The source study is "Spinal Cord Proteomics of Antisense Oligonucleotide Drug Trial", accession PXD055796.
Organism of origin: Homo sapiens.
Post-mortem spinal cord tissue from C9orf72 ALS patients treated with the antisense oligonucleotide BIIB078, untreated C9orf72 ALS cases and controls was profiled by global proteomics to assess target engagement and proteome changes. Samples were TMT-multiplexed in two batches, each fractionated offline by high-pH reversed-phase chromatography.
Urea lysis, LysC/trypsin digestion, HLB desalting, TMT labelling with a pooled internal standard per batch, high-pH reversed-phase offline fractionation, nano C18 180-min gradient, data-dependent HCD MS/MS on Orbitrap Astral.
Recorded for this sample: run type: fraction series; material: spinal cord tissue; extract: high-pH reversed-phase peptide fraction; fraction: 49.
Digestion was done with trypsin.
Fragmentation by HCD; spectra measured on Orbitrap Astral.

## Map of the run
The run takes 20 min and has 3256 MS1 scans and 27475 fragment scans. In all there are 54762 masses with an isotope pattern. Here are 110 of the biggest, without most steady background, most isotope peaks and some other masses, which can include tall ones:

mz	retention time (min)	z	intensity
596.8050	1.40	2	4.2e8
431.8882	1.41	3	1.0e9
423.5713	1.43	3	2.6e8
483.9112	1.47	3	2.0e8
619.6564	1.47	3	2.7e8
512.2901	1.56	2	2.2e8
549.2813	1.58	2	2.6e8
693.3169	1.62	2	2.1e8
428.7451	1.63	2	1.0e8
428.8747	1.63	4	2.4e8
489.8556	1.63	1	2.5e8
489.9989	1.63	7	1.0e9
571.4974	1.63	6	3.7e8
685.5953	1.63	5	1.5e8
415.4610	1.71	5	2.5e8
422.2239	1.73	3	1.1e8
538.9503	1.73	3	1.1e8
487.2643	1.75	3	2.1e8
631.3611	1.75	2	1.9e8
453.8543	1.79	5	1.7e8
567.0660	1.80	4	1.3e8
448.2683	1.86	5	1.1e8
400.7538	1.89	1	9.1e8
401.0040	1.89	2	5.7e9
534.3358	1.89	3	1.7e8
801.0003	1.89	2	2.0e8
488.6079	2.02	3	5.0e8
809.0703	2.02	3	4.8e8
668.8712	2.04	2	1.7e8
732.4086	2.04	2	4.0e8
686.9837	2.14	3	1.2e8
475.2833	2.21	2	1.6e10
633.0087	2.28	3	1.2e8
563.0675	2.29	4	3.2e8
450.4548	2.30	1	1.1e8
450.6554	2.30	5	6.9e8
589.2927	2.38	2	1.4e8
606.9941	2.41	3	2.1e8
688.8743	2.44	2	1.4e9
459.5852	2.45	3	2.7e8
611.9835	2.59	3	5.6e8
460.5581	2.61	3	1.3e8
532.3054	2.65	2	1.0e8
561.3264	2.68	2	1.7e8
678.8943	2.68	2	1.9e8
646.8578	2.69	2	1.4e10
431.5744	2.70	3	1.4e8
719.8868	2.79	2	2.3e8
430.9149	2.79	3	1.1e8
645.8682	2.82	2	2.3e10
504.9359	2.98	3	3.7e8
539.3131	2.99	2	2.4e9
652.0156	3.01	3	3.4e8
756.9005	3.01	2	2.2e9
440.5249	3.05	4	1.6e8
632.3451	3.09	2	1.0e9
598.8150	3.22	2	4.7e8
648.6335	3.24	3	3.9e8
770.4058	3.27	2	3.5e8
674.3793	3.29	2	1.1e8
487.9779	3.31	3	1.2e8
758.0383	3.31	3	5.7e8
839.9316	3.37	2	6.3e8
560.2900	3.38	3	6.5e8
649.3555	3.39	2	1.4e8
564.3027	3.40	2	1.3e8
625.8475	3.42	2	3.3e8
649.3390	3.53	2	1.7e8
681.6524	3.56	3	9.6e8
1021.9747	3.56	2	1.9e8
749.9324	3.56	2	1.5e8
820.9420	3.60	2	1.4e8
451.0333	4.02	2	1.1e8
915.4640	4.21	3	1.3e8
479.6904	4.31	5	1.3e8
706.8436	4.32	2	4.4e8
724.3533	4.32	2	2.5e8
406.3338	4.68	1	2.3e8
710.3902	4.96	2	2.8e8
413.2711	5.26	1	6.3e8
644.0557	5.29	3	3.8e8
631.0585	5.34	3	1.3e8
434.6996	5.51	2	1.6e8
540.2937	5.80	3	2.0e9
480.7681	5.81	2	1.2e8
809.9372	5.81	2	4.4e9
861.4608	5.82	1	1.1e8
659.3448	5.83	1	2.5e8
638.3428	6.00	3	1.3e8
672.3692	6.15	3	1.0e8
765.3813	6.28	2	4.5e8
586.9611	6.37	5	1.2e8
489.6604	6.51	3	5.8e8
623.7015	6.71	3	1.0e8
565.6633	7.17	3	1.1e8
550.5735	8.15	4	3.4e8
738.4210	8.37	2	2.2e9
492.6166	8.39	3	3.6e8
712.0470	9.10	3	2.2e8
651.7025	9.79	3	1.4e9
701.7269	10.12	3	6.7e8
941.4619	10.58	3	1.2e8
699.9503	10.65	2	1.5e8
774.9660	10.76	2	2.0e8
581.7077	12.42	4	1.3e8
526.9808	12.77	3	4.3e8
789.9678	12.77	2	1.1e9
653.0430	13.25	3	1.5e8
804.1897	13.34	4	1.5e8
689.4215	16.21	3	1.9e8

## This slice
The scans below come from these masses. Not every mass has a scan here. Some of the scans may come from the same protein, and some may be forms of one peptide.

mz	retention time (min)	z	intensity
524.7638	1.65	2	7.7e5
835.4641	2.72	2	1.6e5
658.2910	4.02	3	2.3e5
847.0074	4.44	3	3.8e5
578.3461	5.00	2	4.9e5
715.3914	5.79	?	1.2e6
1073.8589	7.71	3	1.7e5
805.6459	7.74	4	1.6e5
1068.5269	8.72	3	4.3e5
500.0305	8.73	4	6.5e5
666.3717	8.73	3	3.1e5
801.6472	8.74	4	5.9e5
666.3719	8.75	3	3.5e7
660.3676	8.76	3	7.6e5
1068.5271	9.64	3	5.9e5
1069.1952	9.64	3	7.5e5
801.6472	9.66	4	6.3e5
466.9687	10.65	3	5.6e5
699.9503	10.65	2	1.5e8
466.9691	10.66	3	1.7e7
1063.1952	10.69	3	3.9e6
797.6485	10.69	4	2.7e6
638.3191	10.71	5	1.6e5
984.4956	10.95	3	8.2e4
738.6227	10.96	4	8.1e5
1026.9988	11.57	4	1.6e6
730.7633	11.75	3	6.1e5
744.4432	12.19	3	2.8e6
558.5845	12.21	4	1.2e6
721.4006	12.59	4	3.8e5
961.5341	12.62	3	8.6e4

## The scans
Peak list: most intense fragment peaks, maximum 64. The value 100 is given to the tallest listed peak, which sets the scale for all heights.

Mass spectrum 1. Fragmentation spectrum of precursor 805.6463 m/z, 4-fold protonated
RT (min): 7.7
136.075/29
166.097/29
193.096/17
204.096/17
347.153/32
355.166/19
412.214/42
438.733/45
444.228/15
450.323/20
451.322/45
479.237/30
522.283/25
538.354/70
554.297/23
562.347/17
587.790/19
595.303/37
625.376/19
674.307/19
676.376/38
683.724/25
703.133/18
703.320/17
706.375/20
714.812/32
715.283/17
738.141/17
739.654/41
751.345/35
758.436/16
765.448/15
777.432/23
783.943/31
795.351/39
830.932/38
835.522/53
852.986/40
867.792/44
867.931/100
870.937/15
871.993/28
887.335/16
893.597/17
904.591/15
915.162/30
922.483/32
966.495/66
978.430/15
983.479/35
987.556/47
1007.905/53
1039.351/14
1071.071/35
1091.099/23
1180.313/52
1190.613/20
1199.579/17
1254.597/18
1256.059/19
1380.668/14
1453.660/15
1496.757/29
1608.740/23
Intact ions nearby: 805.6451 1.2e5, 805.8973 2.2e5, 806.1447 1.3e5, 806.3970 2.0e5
Fragment matches: y1 +K[TMTpro] = 451.322; y2 +S = 538.354; y4 +GY = 758.436; y13++ = 870.937; y15++ +PQ = 983.479; b3 +[TMTpro]-EEI = 676.376; b5 +M[Oxidation]V = 922.483; b8 +QGM[Oxidation] = 1254.597; b11 +PQE = 1608.740; y11-H2O = 1496.757; immonium Y = 136.075
Putative peptide: [TMTpro]-EEIM[Oxidation]VQGM[Oxidation]PQEPVNIEEGDGYSK[TMTpro], 0.90

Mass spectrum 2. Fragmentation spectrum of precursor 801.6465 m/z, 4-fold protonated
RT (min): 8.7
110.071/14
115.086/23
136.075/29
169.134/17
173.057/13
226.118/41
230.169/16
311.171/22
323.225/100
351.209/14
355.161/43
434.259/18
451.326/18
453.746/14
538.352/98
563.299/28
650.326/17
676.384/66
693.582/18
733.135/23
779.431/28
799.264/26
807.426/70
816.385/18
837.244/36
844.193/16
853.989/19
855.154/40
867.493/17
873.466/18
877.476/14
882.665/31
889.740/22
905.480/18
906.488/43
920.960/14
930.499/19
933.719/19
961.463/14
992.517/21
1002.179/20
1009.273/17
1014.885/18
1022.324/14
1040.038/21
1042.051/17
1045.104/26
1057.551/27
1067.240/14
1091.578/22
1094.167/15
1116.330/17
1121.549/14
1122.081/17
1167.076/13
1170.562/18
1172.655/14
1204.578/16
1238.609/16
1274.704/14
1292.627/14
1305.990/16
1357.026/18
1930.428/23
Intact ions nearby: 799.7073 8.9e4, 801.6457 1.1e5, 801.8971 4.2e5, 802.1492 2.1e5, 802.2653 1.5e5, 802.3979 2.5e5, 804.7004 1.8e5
Against scan 1, this peptide measures about 16.00 Da lighter. Shared peaks include scan 1's b3, y1 and y2. Moved by the same mass: scan 1's b5 to 906.488, b8 to 1238.609.
Fragment matches: y1 +K[TMTpro] = 451.326; y2 +S = 538.352; y3++ +Y = 351.209; y5 +DG = 873.466; y6 +G = 930.499; b1 +[TMTpro]-E = 434.259; b2 +E = 563.299; b3 +I = 676.384; b4 +M = 807.426; b5 +V = 906.488; b7 +QG = 1091.578; b8 +M[Oxidation] = 1238.609; y8-H2O = 1170.562; a4 = 779.431; int PVN = 311.171; int PQE = 355.161; immonium Y = 136.075
Putative peptide: [TMTpro]-EEIMVQGM[Oxidation]PQEPVNIEEGDGYSK[TMTpro], 0.99

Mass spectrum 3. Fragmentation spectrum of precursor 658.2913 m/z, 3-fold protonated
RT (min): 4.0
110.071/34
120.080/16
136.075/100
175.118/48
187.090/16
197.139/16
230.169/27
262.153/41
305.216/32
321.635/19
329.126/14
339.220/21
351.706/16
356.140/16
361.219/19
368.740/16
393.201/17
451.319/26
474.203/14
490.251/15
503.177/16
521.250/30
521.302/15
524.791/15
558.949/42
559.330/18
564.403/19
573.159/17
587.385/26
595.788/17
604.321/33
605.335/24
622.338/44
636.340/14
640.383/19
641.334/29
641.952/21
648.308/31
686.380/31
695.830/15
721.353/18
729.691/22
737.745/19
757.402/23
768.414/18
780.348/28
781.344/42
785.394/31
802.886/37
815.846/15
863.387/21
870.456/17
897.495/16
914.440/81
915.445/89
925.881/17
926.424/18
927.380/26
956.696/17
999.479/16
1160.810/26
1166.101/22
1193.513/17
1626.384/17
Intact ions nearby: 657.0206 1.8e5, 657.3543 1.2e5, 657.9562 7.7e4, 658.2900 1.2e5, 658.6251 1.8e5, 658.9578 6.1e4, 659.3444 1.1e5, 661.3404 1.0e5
Fragment matches: y1 +R = 175.118; y2 +S = 262.153; y3 +V = 361.219; y4 +C[Carbamidomethyl] = 521.250; y6 +MQ = 780.348; y7 +M[Oxidation] = 927.380; b3 +[TMTpro]-ETS = 622.338; b4 +Y = 785.394; b5 +E = 914.440; y7-CH4SO = 863.387; b3-H2O = 604.321; a4 = 757.402; immonium Y = 136.075; intact tag = 305.216; b5 M+1 = 915.445
Putative peptide: [TMTpro]-ETSYEMM[Oxidation]MQC[Carbamidomethyl]VSR picked at isotope +1, 0.95

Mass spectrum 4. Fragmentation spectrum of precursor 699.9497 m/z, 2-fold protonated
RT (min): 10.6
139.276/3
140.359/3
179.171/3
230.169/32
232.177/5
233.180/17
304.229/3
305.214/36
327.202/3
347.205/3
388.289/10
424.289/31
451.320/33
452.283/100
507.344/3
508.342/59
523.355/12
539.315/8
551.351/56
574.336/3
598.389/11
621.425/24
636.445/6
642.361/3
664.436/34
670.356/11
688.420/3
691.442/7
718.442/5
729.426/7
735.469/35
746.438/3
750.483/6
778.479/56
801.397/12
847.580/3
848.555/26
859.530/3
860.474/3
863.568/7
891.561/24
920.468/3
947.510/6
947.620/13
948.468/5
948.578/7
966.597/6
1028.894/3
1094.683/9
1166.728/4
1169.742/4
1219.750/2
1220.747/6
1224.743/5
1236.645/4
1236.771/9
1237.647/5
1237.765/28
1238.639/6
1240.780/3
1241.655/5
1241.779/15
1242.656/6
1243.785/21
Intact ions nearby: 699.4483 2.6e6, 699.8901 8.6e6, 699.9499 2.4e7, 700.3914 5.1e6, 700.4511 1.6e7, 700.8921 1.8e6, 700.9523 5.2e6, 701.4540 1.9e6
Fragment matches: y1 +K[TMTpro] = 451.320; y2 +G = 508.342; y3 +L = 621.425; y4 +N = 735.469; y5 +L = 848.555; y6 +V = 947.620; b1 +[TMTpro]-F = 452.283; b2 +V = 551.351; b3 +L = 664.436; b4 +N = 778.479; b5 +L = 891.561; b6 +G = 948.578; y4-NH3 = 718.442; a1 = 424.289; a2 = 523.355; a3 = 636.445; a4 = 750.483; a5 = 863.568; precursor-NH3++ = 691.442; int VLN = 327.202; intact tag = 305.214
Putative peptide: [TMTpro]-FVLNLGK[TMTpro], 0.99

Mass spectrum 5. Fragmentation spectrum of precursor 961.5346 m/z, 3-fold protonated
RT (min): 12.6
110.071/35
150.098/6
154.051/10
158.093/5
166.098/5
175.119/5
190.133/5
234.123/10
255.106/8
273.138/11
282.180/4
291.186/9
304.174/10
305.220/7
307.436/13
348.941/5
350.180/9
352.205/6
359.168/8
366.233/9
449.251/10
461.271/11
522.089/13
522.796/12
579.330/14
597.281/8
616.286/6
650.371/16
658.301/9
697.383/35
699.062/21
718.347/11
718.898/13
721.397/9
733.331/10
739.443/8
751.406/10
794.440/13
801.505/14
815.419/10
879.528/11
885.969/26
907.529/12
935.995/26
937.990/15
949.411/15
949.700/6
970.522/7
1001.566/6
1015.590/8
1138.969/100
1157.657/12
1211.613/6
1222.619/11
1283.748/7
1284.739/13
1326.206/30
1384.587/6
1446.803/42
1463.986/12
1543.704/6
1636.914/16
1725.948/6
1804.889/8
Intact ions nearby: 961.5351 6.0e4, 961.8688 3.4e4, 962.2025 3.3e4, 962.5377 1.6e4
Fragment matches: y1 +R = 175.119; y12 = 1283.748; y13 +Y = 1446.803; y16 +AAH = 1725.948; b4 = 697.383; b5 +P = 794.440; b6 +L = 907.529; b7++ +H = 522.796; b8 +I = 1157.657; b8++ = 579.330; b10++ +AA = 650.371; b11++ +H = 718.898; b14++ +YGN = 885.969; y1-NH3 = 158.093; y15-H2O = 1636.914; a6 = 879.528; int TPLH = 449.251; immonium H = 110.071
Putative peptide: [TMTpro]-SGFTPLHIAAHYGNVNVATLLLNR, 0.90

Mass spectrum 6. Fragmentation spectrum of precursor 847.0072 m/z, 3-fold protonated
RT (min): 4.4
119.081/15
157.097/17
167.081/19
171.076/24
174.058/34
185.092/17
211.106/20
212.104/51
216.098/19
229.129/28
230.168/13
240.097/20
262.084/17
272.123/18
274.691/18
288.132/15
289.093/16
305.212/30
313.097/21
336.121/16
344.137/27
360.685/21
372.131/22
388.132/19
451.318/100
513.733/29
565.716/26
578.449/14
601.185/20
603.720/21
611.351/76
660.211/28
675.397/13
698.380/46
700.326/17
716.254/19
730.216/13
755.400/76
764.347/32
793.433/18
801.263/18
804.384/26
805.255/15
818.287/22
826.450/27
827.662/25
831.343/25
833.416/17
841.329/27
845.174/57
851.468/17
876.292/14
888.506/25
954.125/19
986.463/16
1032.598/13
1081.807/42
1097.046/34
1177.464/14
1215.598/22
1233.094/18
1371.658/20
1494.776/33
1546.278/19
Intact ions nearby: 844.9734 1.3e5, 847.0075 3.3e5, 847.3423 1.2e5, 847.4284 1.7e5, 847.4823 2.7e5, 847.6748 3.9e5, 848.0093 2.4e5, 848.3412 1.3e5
Fragment matches: y1 +K[TMTpro] = 451.318; y2 +C[Carbamidomethyl] = 611.351; y3 +S = 698.380; y4 +G = 755.400; y5 +A = 826.450; y6 +C[Carbamidomethyl] = 986.463; b1 +[Acetyl]-M = 174.058; b5 = 660.211; b6-NH3 = 730.216; precursor-NH3+++ = 841.329; int AGS = 216.098; int C[Carbamidomethyl]AG = 289.093; int PNC[Carbamidomethyl] = 372.131; intact tag = 305.212
Putative peptide: [Acetyl]-MDPNC[Carbamidomethyl]SC[Carbamidomethyl]AAGVSC[Carbamidomethyl]TC[Carbamidomethyl]AGSC[Carbamidomethyl]K[TMTpro], 0.90

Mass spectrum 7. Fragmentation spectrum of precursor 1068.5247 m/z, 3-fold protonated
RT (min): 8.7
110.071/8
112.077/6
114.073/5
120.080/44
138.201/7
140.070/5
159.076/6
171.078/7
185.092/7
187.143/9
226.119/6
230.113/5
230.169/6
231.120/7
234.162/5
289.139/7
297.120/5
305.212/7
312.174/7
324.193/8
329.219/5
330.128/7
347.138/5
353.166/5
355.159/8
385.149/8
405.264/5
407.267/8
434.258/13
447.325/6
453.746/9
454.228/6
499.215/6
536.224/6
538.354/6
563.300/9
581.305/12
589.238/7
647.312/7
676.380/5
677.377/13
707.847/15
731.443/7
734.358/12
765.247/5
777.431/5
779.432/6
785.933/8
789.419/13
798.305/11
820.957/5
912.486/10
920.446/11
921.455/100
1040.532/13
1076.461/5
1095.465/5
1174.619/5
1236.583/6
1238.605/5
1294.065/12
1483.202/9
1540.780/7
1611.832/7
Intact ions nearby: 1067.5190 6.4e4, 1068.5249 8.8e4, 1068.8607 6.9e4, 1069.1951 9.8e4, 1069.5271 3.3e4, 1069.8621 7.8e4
The same neutral mass as scan 2, at another charge and at about the same time. Recurring here: that scan's b1, b2, b3, b8 and y2.
Fragment matches: y2 +SK[TMTpro] = 538.354; y12 = 1611.832; b1 +[TMTpro]-E = 434.258; b2 +E = 563.300; b3 +I = 676.380; b8 = 1238.605; y6-H2O = 912.486; b4-H2O = 789.419; b8-CH4SO = 1174.619
Putative peptide: [TMTpro]-EEIMVQGM[Oxidation]PQEPVNIEEGDGYSK[TMTpro], 0.65; [TMTpro]-EEIM[Oxidation]VQGMPQEPVNIEEGDGYSK[TMTpro], 0.25
These differ only in where the modification sits.

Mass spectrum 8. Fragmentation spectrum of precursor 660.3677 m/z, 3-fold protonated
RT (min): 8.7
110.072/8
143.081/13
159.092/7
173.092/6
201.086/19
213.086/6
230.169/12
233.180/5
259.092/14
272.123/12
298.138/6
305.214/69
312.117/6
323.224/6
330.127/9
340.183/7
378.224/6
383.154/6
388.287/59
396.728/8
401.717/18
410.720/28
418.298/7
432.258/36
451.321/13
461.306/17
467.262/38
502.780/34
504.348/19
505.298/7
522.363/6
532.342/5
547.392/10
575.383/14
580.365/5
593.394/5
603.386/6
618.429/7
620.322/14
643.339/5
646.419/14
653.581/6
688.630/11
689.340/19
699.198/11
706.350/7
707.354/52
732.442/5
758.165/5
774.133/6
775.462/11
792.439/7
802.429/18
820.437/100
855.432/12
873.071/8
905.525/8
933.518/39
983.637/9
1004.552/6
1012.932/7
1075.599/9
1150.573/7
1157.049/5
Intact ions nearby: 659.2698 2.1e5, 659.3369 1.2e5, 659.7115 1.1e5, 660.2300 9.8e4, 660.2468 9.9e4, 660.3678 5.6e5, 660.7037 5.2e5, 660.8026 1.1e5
Fragment matches: none made
Putative peptide: none found

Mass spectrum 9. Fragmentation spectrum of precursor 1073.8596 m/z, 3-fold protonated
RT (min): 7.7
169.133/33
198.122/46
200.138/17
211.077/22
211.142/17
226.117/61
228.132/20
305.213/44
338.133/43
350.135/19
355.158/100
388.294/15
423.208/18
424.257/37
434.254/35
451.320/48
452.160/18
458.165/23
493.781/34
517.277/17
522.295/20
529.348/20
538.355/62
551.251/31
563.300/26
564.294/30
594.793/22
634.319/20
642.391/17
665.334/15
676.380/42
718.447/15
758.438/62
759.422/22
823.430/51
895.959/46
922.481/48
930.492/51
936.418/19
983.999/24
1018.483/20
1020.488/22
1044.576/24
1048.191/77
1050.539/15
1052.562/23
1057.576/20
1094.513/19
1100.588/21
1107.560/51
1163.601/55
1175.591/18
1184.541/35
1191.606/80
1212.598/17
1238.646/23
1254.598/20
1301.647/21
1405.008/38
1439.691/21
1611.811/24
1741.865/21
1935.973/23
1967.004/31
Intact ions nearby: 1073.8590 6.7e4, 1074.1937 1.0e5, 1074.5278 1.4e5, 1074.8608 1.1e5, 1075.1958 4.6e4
The same neutral mass as scan 1, at another charge and at about the same time. Recurring here: that scan's b3, b5, b8, y1, y2 and y4.
Fragment matches: y1 +K[TMTpro] = 451.320; y2 +S = 538.355; y4 +GY = 758.438; y6 +GD = 930.492; y8++ +EE = 594.793; y9 +I = 1301.647; y12 +PVN = 1611.811; b1 +[TMTpro]-E = 434.254; b2 +E = 563.300; b3 +I = 676.380; b4 +M[Oxidation] = 823.430; b5 +V = 922.481; b6 +Q = 1050.539; b7 +G = 1107.560; b8 +M[Oxidation] = 1254.598; b4-CH4SO = 759.422; int PQE = 355.158; int PVNI = 424.257; intact tag = 305.213
Putative peptide: [TMTpro]-EEIM[Oxidation]VQGM[Oxidation]PQEPVNIEEGDGYSK[TMTpro], 0.99

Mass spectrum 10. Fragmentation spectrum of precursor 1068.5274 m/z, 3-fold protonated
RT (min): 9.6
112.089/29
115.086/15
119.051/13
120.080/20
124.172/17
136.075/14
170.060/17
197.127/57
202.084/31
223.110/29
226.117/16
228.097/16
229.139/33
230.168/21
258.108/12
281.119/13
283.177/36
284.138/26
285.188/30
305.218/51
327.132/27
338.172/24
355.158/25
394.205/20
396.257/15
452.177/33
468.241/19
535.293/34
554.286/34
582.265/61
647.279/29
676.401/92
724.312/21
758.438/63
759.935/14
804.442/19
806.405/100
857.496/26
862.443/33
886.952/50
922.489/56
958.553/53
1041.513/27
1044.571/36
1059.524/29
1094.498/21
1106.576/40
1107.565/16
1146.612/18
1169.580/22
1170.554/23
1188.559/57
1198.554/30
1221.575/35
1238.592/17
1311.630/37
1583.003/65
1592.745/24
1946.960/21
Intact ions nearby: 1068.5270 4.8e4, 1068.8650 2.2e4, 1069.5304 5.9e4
Against scan 1, this peptide measures about 16.00 Da lighter. The peaks in common include that scan's b5 and y4. Shifted by that mass: that scan's b8 to 1238.592, b11 to 1592.745.
Fragment matches: y4 = 758.438; y7 +EGD = 1059.524; y8 +E = 1188.559; y12++ = 806.405; b5 = 922.489; b7 +QG = 1107.565; b8 +M = 1238.592; b11 +PQE = 1592.745; y7-H2O = 1041.513; y8-H2O = 1170.554; b8-NH3 = 1221.575; a2 = 535.293; int PQE = 355.158; immonium Y = 136.075
Putative peptide: [TMTpro]-EEIM[Oxidation]VQGMPQEPVNIEEGDGYSK[TMTpro], 0.90

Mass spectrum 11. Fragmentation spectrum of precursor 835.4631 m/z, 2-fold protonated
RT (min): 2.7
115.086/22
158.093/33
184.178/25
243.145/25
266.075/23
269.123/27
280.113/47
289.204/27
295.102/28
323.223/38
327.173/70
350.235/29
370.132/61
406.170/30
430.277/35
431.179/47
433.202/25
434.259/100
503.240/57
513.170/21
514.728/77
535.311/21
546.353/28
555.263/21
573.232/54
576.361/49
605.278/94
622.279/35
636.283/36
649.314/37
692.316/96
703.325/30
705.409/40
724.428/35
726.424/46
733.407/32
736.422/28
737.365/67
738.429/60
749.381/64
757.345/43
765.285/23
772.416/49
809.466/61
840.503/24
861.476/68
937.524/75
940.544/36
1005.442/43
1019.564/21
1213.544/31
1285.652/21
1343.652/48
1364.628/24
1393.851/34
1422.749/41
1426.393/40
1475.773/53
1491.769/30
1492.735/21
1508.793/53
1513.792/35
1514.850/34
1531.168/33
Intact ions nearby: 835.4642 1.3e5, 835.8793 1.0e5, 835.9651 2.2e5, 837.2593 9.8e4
Fragment matches: y4 = 738.429; y5 +A = 809.466; y6 +Q = 937.524; b1 +[TMTpro]-E = 434.259; b4 +EGL = 733.407; b5 +Q = 861.476; a2 = 535.311; a4 = 705.409
Putative peptide: [TMTpro]-EEGLQASAEK[TMTpro], 0.90

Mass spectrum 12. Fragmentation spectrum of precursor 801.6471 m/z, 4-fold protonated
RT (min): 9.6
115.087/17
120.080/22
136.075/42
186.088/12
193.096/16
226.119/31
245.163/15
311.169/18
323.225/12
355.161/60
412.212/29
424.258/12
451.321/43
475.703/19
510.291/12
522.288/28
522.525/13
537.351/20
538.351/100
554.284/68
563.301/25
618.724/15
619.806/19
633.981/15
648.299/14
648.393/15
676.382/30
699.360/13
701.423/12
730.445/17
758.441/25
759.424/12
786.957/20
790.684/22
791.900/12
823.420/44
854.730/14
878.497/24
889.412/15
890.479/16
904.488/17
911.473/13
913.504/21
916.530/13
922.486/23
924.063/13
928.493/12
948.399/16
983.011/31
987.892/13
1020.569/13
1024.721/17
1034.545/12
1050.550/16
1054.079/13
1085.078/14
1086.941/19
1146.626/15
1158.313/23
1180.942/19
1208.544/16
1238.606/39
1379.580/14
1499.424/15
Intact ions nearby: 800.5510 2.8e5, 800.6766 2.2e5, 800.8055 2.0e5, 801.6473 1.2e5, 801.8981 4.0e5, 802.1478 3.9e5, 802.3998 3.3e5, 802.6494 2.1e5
Same neutral mass as scan 10, in a different charge state and at about the same time. Shared peaks include scan 10's b5, b8 and y4.
Fragment matches: y1 +K[TMTpro] = 451.321; y2 +S = 538.351; y3 +Y = 701.423; y4 +G = 758.441; b2 +[TMTpro]-EE = 563.301; b3 +I = 676.382; b4 +M[Oxidation] = 823.420; b5 +V = 922.486; b6 +Q = 1050.550; b8 +GM = 1238.606; y10-H2O++ = 699.360; b4-CH4SO = 759.424; b5-H2O = 904.488; a3 = 648.393; int PQE = 355.161; int PVNI = 424.258; immonium Y = 136.075
Putative peptide: [TMTpro]-EEIM[Oxidation]VQGMPQEPVNIEEGDGYSK[TMTpro], 0.90

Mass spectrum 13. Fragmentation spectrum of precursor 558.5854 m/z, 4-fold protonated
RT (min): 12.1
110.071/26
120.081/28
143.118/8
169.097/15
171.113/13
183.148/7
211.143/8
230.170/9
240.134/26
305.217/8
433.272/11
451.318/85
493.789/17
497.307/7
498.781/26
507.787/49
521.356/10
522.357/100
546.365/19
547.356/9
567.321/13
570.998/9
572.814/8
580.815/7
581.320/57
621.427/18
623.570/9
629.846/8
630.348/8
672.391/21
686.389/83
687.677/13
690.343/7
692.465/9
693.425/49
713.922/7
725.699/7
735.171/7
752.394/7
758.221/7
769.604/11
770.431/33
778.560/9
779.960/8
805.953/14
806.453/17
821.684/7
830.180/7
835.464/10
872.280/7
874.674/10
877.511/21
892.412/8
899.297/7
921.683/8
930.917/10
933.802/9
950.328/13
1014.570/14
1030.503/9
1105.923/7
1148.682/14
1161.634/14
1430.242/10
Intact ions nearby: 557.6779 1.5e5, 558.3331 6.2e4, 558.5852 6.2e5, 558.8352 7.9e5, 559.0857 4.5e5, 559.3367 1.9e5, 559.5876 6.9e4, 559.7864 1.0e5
Fragment matches: y1 +K[TMTpro] = 451.318; y2 +A = 522.357; y3 +V = 621.427; y4 +A = 692.465; b2 +[TMTpro]-AG = 433.272; b3 +I = 546.365; b4 +F = 693.425; b6 +PS = 877.511; b7 +H = 1014.570; b7++ = 507.787; b8 +F = 1161.634; b8++ = 581.320; b9++ +P = 629.846; b10++ +L = 686.389; b12++ +PA = 770.431; b13++ +A = 805.953; b7-H2O++ = 498.781; int GI-CO = 143.118; int PA = 169.097; int GI = 171.113; int PL-CO = 183.148; int PL = 211.143; int PAA = 240.134; immonium H = 110.071; immonium F = 120.081; b9++ M+1 = 630.348; b13++ M+1 = 806.453
Putative peptide: [TMTpro]-AGIFPSHFPLPAAVAK[TMTpro], 0.99

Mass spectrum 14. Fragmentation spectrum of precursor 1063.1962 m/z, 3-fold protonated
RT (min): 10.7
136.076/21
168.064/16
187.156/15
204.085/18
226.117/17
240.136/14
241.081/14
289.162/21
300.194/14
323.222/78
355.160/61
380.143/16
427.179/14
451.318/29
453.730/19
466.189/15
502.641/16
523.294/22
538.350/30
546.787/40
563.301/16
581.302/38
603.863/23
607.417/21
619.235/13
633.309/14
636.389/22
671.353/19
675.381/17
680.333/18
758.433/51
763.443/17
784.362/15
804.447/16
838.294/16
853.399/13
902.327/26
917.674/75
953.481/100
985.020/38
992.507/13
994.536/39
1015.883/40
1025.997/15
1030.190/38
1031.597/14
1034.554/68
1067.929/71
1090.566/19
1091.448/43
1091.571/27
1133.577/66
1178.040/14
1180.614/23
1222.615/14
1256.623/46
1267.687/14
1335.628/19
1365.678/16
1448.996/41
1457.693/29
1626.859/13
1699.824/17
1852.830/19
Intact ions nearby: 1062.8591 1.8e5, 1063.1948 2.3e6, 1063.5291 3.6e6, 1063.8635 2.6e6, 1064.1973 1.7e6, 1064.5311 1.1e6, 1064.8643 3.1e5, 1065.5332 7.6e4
Compared with scan 2, the neutral mass is about 15.99 Da lighter. Shared peaks include that scan's b2, b7, y1 and y2. Shifted by that mass: that scan's b8 to 1222.615.
Fragment matches: y1 +K[TMTpro] = 451.318; y2 +S = 538.350; y4 +GY = 758.433; y20++ = 1256.623; b2 +[TMTpro]-EE = 563.301; b6 = 1034.554; b7 +G = 1091.571; b8 +M = 1222.615; immonium Y = 136.076
Putative peptide: [TMTpro]-EEIMVQGMPQEPVNIEEGDGYSK[TMTpro], 0.90

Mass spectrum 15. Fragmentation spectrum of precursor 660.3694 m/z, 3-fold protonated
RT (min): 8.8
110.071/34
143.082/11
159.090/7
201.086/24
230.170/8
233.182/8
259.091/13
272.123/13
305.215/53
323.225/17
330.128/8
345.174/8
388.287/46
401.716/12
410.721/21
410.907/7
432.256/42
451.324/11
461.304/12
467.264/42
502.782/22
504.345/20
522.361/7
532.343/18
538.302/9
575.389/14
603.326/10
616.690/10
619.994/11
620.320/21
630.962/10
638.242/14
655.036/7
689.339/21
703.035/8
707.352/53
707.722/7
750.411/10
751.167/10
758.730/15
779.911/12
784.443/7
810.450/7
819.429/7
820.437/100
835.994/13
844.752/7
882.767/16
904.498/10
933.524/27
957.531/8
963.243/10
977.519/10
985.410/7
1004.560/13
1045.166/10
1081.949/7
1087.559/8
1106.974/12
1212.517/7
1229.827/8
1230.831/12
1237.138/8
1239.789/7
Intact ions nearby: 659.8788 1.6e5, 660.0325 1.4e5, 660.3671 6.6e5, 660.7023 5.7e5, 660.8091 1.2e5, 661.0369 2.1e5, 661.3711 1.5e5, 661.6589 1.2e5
Fragment matches: y1 +K[TMTpro] = 451.324; y2 +A = 522.361; y6 = 904.498; b3 +[TMTpro]-AED = 620.320; b4 +S = 707.352; b5 +L = 820.437; b6 +L = 933.524; b7 +A = 1004.560; y2-H2O = 504.345; y7-H2O = 957.531; b4-H2O = 689.339; int AAE = 272.123; intact tag = 305.215
Putative peptide: [TMTpro]-AEDSLLAAEE[Dehydrated]AAAK[TMTpro], 0.20; [TMTpro]-AEDSLLAAE[Dehydrated]EAAAK[TMTpro], 0.20
These differ only in where the modification sits.

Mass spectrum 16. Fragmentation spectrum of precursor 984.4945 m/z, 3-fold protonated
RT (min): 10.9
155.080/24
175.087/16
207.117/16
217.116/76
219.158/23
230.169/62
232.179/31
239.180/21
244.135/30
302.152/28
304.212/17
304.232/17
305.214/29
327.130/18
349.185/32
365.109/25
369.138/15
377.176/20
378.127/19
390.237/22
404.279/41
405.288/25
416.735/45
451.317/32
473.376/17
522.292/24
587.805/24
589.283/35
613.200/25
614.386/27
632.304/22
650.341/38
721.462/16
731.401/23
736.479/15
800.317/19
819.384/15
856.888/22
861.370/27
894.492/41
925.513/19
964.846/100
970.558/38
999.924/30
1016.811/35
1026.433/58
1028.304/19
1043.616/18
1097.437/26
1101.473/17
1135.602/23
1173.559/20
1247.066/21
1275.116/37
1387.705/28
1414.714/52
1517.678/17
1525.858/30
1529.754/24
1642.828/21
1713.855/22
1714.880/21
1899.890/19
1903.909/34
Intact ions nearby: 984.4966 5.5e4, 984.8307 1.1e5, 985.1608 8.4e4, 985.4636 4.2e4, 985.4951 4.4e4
Fragment matches: y1 +K[TMTpro] = 451.317; y2++ +R = 304.212; y5 +ESF = 970.558; y8++ +AEE = 650.341; y9 +D = 1414.714; y10 +D = 1529.754; y11 +L = 1642.828; y12 +A = 1713.855; b1 +[TMTpro]-V = 404.279; b5 = 894.492; y3-H2O = 736.479; b3-H2O = 614.386; intact tag = 305.214
Putative peptide: [TMTpro]-VIDFDENTALDDAEEESFRK[TMTpro], 0.99

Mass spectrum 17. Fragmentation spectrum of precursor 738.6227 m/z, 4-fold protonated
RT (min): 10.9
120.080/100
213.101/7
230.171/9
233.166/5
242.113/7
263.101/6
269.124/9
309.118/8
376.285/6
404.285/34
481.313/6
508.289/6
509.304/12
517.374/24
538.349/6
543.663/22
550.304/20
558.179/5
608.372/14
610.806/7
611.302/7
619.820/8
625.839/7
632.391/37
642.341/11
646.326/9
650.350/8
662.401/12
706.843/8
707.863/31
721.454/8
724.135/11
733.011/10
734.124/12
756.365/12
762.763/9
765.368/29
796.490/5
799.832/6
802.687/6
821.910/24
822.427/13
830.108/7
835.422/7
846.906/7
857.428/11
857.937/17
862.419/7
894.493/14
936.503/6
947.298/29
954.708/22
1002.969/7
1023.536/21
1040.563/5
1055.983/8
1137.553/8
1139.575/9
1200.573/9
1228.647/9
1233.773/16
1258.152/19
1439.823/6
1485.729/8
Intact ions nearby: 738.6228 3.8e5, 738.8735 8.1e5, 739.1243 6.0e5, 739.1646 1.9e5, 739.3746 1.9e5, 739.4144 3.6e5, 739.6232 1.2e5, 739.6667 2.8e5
Same neutral mass as scan 16, in a different charge state and at about the same time. The peaks in common include that scan's b1, b5 and y8++.
Fragment matches: y6++ = 550.304; y7 +E = 1228.647; y8++ +A = 650.350; y9++ +D = 707.863; y10++ +D = 765.368; y11++ +L = 821.910; y12++ +A = 857.428; b1 +[TMTpro]-V = 404.285; b2 +I = 517.374; b3 +D = 632.391; b5 +FD = 894.493; b6 +E = 1023.536; b7 +N = 1137.553; y10-H2O++ = 756.365; a1 = 376.285; precursor-H2O++++ = 734.124; int DF = 263.101; immonium F = 120.080; y12++ M+1 = 857.937
Putative peptide: [TMTpro]-VIDFDENTALDDAEEESFRK[TMTpro], 0.99

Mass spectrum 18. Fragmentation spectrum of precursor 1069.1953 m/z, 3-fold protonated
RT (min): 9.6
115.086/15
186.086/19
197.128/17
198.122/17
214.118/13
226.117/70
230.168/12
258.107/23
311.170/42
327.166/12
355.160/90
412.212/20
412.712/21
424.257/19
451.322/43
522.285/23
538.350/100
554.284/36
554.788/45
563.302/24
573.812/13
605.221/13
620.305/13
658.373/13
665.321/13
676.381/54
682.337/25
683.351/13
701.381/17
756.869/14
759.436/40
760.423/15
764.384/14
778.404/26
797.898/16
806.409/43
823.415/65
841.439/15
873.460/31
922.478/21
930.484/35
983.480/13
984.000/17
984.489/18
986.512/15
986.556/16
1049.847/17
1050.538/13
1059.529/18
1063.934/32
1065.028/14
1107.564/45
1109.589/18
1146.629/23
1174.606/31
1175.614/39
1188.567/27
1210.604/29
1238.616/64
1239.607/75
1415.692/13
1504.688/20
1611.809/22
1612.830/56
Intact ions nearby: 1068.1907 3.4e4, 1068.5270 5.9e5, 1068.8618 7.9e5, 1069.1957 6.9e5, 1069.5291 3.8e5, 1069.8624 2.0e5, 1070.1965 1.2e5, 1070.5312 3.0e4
Fragment matches: y1 +K[TMTpro] = 451.322; y2 +S = 538.350; y5 +DGY = 873.460; y6 +G = 930.484; y7 +E = 1059.529; y8 +E = 1188.567; y10 +NI = 1415.692; y12 +PV = 1611.809; y12++ = 806.409; y15++ +PQE = 983.480; b2 +[TMTpro]-EE = 563.302; b3 +I = 676.381; b4 +M[Oxidation] = 823.415; b5 +V = 922.478; b6 +Q = 1050.538; b7 +G = 1107.564; b8 +M = 1238.616; y12-NH3++ = 797.898; b3-H2O = 658.373; b8-CH4SO = 1174.606; a8 = 1210.604; int PVN = 311.170; int PQE = 355.160; int PVNI = 424.257; int PQEPVN = 665.321; int PVNIEE = 682.337; b8-CH4SO M+1 = 1175.614
Putative peptide: [TMTpro]-EEIM[Oxidation]VQGMPQEPVNIEEGDGYSK[TMTpro] picked at isotope +2, 0.99

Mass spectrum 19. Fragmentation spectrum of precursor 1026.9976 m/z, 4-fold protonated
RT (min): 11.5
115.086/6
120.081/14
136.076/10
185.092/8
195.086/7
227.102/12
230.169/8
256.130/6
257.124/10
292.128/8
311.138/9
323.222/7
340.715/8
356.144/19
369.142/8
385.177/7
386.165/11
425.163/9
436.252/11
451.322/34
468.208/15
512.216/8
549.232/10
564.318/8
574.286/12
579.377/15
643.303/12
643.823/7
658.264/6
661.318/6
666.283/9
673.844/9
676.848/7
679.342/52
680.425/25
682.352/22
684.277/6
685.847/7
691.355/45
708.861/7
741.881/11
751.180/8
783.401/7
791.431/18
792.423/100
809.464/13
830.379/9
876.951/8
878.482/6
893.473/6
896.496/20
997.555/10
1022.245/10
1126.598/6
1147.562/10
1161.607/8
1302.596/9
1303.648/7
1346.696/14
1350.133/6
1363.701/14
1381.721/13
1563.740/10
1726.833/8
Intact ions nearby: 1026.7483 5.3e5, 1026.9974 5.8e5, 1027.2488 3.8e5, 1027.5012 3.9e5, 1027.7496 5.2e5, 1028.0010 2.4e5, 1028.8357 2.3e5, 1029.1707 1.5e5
Fragment matches: y1 +K[TMTpro] = 451.322; y2 +Q = 579.377; y3 +T = 680.425; y3++ = 340.715; y4 +E = 809.464; y5 +S = 896.496; y6 +T = 997.555; y7 +E = 1126.598; y10 +PGT = 1381.721; y10++ = 691.355; y11++ +T = 741.881; b1 +[TMTpro]-M = 436.252; b2 +Q = 564.318; b3 +D = 679.342; b4 +L = 792.423; b7 +PEE = 1147.562; b11 = 1563.740; b12 +Y = 1726.833; y5-H2O = 878.482; y10-H2O = 1363.701; y10-H2O++ = 682.352; y12-H2O++ = 783.401; b3-H2O = 661.318; precursor-H2O++++ = 1022.245; int PE = 227.102; int TPG = 256.130; int QQ = 257.124; int YQ = 292.128; int YF = 311.138; int PEE = 356.144; int QQE = 386.165; int EYQQ = 549.232; immonium F = 120.081; immonium Y = 136.076
Putative peptide: [TMTpro]-MQDLPEESSLEYQQEYFVTTPGTETSETQK[TMTpro] picked at isotope +1, 0.98

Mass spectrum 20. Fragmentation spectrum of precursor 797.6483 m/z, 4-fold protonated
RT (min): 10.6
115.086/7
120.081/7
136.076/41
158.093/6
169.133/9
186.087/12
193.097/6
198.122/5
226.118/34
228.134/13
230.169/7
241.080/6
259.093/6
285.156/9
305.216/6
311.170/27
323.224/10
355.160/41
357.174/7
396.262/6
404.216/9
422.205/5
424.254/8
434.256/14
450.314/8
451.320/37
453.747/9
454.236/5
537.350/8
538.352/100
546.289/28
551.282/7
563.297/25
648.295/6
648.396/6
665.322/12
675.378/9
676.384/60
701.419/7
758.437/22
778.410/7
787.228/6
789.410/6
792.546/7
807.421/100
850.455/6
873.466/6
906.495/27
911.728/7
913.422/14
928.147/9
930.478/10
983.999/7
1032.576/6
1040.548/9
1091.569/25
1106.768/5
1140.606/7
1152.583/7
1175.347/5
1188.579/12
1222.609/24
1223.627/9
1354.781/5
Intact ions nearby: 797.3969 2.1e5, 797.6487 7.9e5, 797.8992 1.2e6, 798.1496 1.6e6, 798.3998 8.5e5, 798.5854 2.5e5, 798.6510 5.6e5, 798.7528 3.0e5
Same neutral mass as scan 14, at another charge and at about the same time. The peaks in common include that scan's b2, b7, b8, y1, y2 and y4.
Fragment matches: y1 +K[TMTpro] = 451.320; y2 +S = 538.352; y3 +Y = 701.419; y4 +G = 758.437; y5 +D = 873.466; y6 +G = 930.478; y8 +EE = 1188.579; b1 +[TMTpro]-E = 434.256; b2 +E = 563.297; b3 +I = 676.384; b4 +M = 807.421; b5 +V = 906.495; b7 +QG = 1091.569; b8 +M = 1222.609; b4-H2O = 789.410; a3 = 648.396; int QG-CO = 158.093; int QG = 186.087; int PQ-CO = 198.122; int PQ = 226.118; int VQ = 228.134; int EE-H2O = 241.080; int EE = 259.093; int VQG = 285.156; int PVN = 311.170; int PQE = 355.160; int NIE = 357.174; int PVNI = 424.254; int PQEPV = 551.282; int PQEPVN = 665.322; immonium Y = 136.076; intact tag = 305.216
Putative peptide: [TMTpro]-EEIMVQGMPQEPVNIEEGDGYSK[TMTpro], 0.99

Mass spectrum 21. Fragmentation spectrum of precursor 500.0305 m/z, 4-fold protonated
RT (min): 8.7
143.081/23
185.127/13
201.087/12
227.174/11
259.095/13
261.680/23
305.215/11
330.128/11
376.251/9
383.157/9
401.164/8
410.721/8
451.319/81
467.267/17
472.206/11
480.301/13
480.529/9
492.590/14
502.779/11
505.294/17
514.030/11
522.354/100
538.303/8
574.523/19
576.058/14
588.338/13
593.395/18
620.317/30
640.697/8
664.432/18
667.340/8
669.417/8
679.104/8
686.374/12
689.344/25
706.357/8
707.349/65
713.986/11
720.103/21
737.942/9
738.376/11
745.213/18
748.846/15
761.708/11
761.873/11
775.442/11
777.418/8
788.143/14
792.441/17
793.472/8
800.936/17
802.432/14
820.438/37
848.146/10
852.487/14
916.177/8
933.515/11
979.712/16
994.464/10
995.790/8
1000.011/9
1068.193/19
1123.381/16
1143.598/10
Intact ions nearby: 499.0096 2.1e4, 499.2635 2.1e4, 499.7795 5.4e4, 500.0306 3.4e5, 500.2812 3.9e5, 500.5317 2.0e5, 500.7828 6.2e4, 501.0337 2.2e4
Fragment matches: y1 +K[TMTpro] = 451.319; y2 +A = 522.354; y2++ = 261.680; y3 +A = 593.395; y4 +A = 664.432; y5 +E = 793.472; b1 +[TMTpro]-A = 376.251; b2 +E = 505.294; b3 +D = 620.317; b4 +S = 707.349; b5 +L = 820.438; b6 +L = 933.515; b4-H2O = 689.344; b5-H2O = 802.432; a5 = 792.441; int AA = 143.081; int LA = 185.127; int AE = 201.087; int LL = 227.174; int AEE = 330.128; int AAEE = 401.164; intact tag = 305.215
Putative peptide: [TMTpro]-AEDSLLAAEEAAAK[TMTpro], 0.99

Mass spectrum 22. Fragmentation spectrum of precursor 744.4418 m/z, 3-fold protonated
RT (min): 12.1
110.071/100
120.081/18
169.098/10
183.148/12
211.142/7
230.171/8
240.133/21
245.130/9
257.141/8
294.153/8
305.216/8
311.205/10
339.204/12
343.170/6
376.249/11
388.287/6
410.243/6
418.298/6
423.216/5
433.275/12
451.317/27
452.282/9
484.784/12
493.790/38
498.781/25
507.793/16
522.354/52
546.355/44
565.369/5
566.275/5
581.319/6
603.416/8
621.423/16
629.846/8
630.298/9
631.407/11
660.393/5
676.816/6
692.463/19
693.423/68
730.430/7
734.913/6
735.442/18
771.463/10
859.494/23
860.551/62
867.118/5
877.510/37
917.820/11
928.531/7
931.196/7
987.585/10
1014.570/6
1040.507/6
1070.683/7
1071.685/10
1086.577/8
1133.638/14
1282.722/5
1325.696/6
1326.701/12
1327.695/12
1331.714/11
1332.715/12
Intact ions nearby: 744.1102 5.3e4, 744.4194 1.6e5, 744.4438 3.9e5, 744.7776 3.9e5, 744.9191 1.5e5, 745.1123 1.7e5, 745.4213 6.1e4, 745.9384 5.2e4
The same neutral mass as scan 13, in a different charge state and at about the same time. Shared peaks include that scan's b6, b7, b8++, b9++, y1, y2, y3 and y4.
Fragment matches: y1 +K[TMTpro] = 451.317; y2 +A = 522.354; y3 +V = 621.423; y4 +A = 692.463; y6 +PA = 860.551; y8 +PL = 1070.683; y15++ = 928.531; b1 +[TMTpro]-A = 376.249; b2 +G = 433.275; b3 +I = 546.355; b4 +F = 693.423; b6 +PS = 877.510; b7 +H = 1014.570; b8++ +F = 581.319; b9++ +P = 629.846; b11++ +LP = 734.913; y3-H2O = 603.416; b6-H2O = 859.494; b7-H2O++ = 498.781; int PA = 169.098; int PL-CO = 183.148; int PL = 211.142; int PAA = 240.133; int PAAV = 339.204; immonium H = 110.071; immonium F = 120.081
Putative peptide: [TMTpro]-AGIFPSHFPLPAAVAK[TMTpro], 0.99

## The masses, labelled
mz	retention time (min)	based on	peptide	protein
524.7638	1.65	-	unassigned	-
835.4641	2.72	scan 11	[TMTpro]-EEGLQASAEK[TMTpro]	ANK2
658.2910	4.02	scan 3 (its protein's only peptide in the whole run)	[TMTpro]-ETSYEMM[Oxidation]MQC[Carbamidomethyl]VSR picked at isotope +1	MTCH1 (rests on one peptide)
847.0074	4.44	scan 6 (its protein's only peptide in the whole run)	[Acetyl]-MDPNC[Carbamidomethyl]SC[Carbamidomethyl]AAGVSC[Carbamidomethyl]TC[Carbamidomethyl]AGSC[Carbamidomethyl]K[TMTpro]	MT1F (rests on one peptide)
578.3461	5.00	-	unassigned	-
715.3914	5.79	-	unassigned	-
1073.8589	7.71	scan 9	[TMTpro]-EEIM[Oxidation]VQGM[Oxidation]PQEPVNIEEGDGYSK[TMTpro]	ANK2
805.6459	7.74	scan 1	[TMTpro]-EEIM[Oxidation]VQGM[Oxidation]PQEPVNIEEGDGYSK[TMTpro]	ANK2
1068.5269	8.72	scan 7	[TMTpro]-EEIMVQGM[Oxidation]PQEPVNIEEGDGYSK[TMTpro] (site uncertain)	ANK2
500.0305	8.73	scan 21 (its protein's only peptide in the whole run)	[TMTpro]-AEDSLLAAEEAAAK[TMTpro]	TPM1 (rests on one peptide)
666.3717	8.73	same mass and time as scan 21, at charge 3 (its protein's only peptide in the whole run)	[TMTpro]-AEDSLLAAEEAAAK[TMTpro]	TPM1 (rests on one peptide)
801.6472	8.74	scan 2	[TMTpro]-EEIMVQGM[Oxidation]PQEPVNIEEGDGYSK[TMTpro]	ANK2
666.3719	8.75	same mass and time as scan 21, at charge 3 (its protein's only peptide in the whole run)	[TMTpro]-AEDSLLAAEEAAAK[TMTpro]	TPM1 (rests on one peptide)
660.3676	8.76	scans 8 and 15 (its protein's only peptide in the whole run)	[TMTpro]-AEDSLLAAEE[Dehydrated]AAAK[TMTpro] (only a guess)	TPM1, if the peptide is right (rests on one peptide)
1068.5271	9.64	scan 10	[TMTpro]-EEIM[Oxidation]VQGMPQEPVNIEEGDGYSK[TMTpro]	ANK2
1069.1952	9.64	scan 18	[TMTpro]-EEIM[Oxidation]VQGMPQEPVNIEEGDGYSK[TMTpro] picked at isotope +2	ANK2
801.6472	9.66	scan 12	[TMTpro]-EEIM[Oxidation]VQGMPQEPVNIEEGDGYSK[TMTpro]	ANK2
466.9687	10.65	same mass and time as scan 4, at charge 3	[TMTpro]-FVLNLGK[TMTpro]	LGALS1
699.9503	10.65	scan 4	[TMTpro]-FVLNLGK[TMTpro]	LGALS1
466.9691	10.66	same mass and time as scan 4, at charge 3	[TMTpro]-FVLNLGK[TMTpro]	LGALS1
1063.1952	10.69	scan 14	[TMTpro]-EEIMVQGMPQEPVNIEEGDGYSK[TMTpro]	ANK2
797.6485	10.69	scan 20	[TMTpro]-EEIMVQGMPQEPVNIEEGDGYSK[TMTpro]	ANK2
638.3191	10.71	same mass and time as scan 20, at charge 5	[TMTpro]-EEIMVQGMPQEPVNIEEGDGYSK[TMTpro]	ANK2
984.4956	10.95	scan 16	[TMTpro]-VIDFDENTALDDAEEESFRK[TMTpro]	RCN2
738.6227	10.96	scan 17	[TMTpro]-VIDFDENTALDDAEEESFRK[TMTpro]	RCN2
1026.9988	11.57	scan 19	[TMTpro]-MQDLPEESSLEYQQEYFVTTPGTETSETQK[TMTpro] picked at isotope +1	ANK2
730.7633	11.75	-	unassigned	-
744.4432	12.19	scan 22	[TMTpro]-AGIFPSHFPLPAAVAK[TMTpro]	ANK2
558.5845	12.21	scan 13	[TMTpro]-AGIFPSHFPLPAAVAK[TMTpro]	ANK2
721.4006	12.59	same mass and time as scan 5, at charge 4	[TMTpro]-SGFTPLHIAAHYGNVNVATLLLNR	ANK2
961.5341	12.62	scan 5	[TMTpro]-SGFTPLHIAAHYGNVNVATLLLNR	ANK2

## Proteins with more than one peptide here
- Scans 1, 2, 5, 7, 9, 10, 11, 12, 13, 14, 18, 19, 20 and 22: 5 peptides of Ankyrin-2 (ANK2, Q01484). These scans cover residues 232-255, 1716-1725, 2480-2495, 3757-3786 and 3916-3938 of its 3957 residues.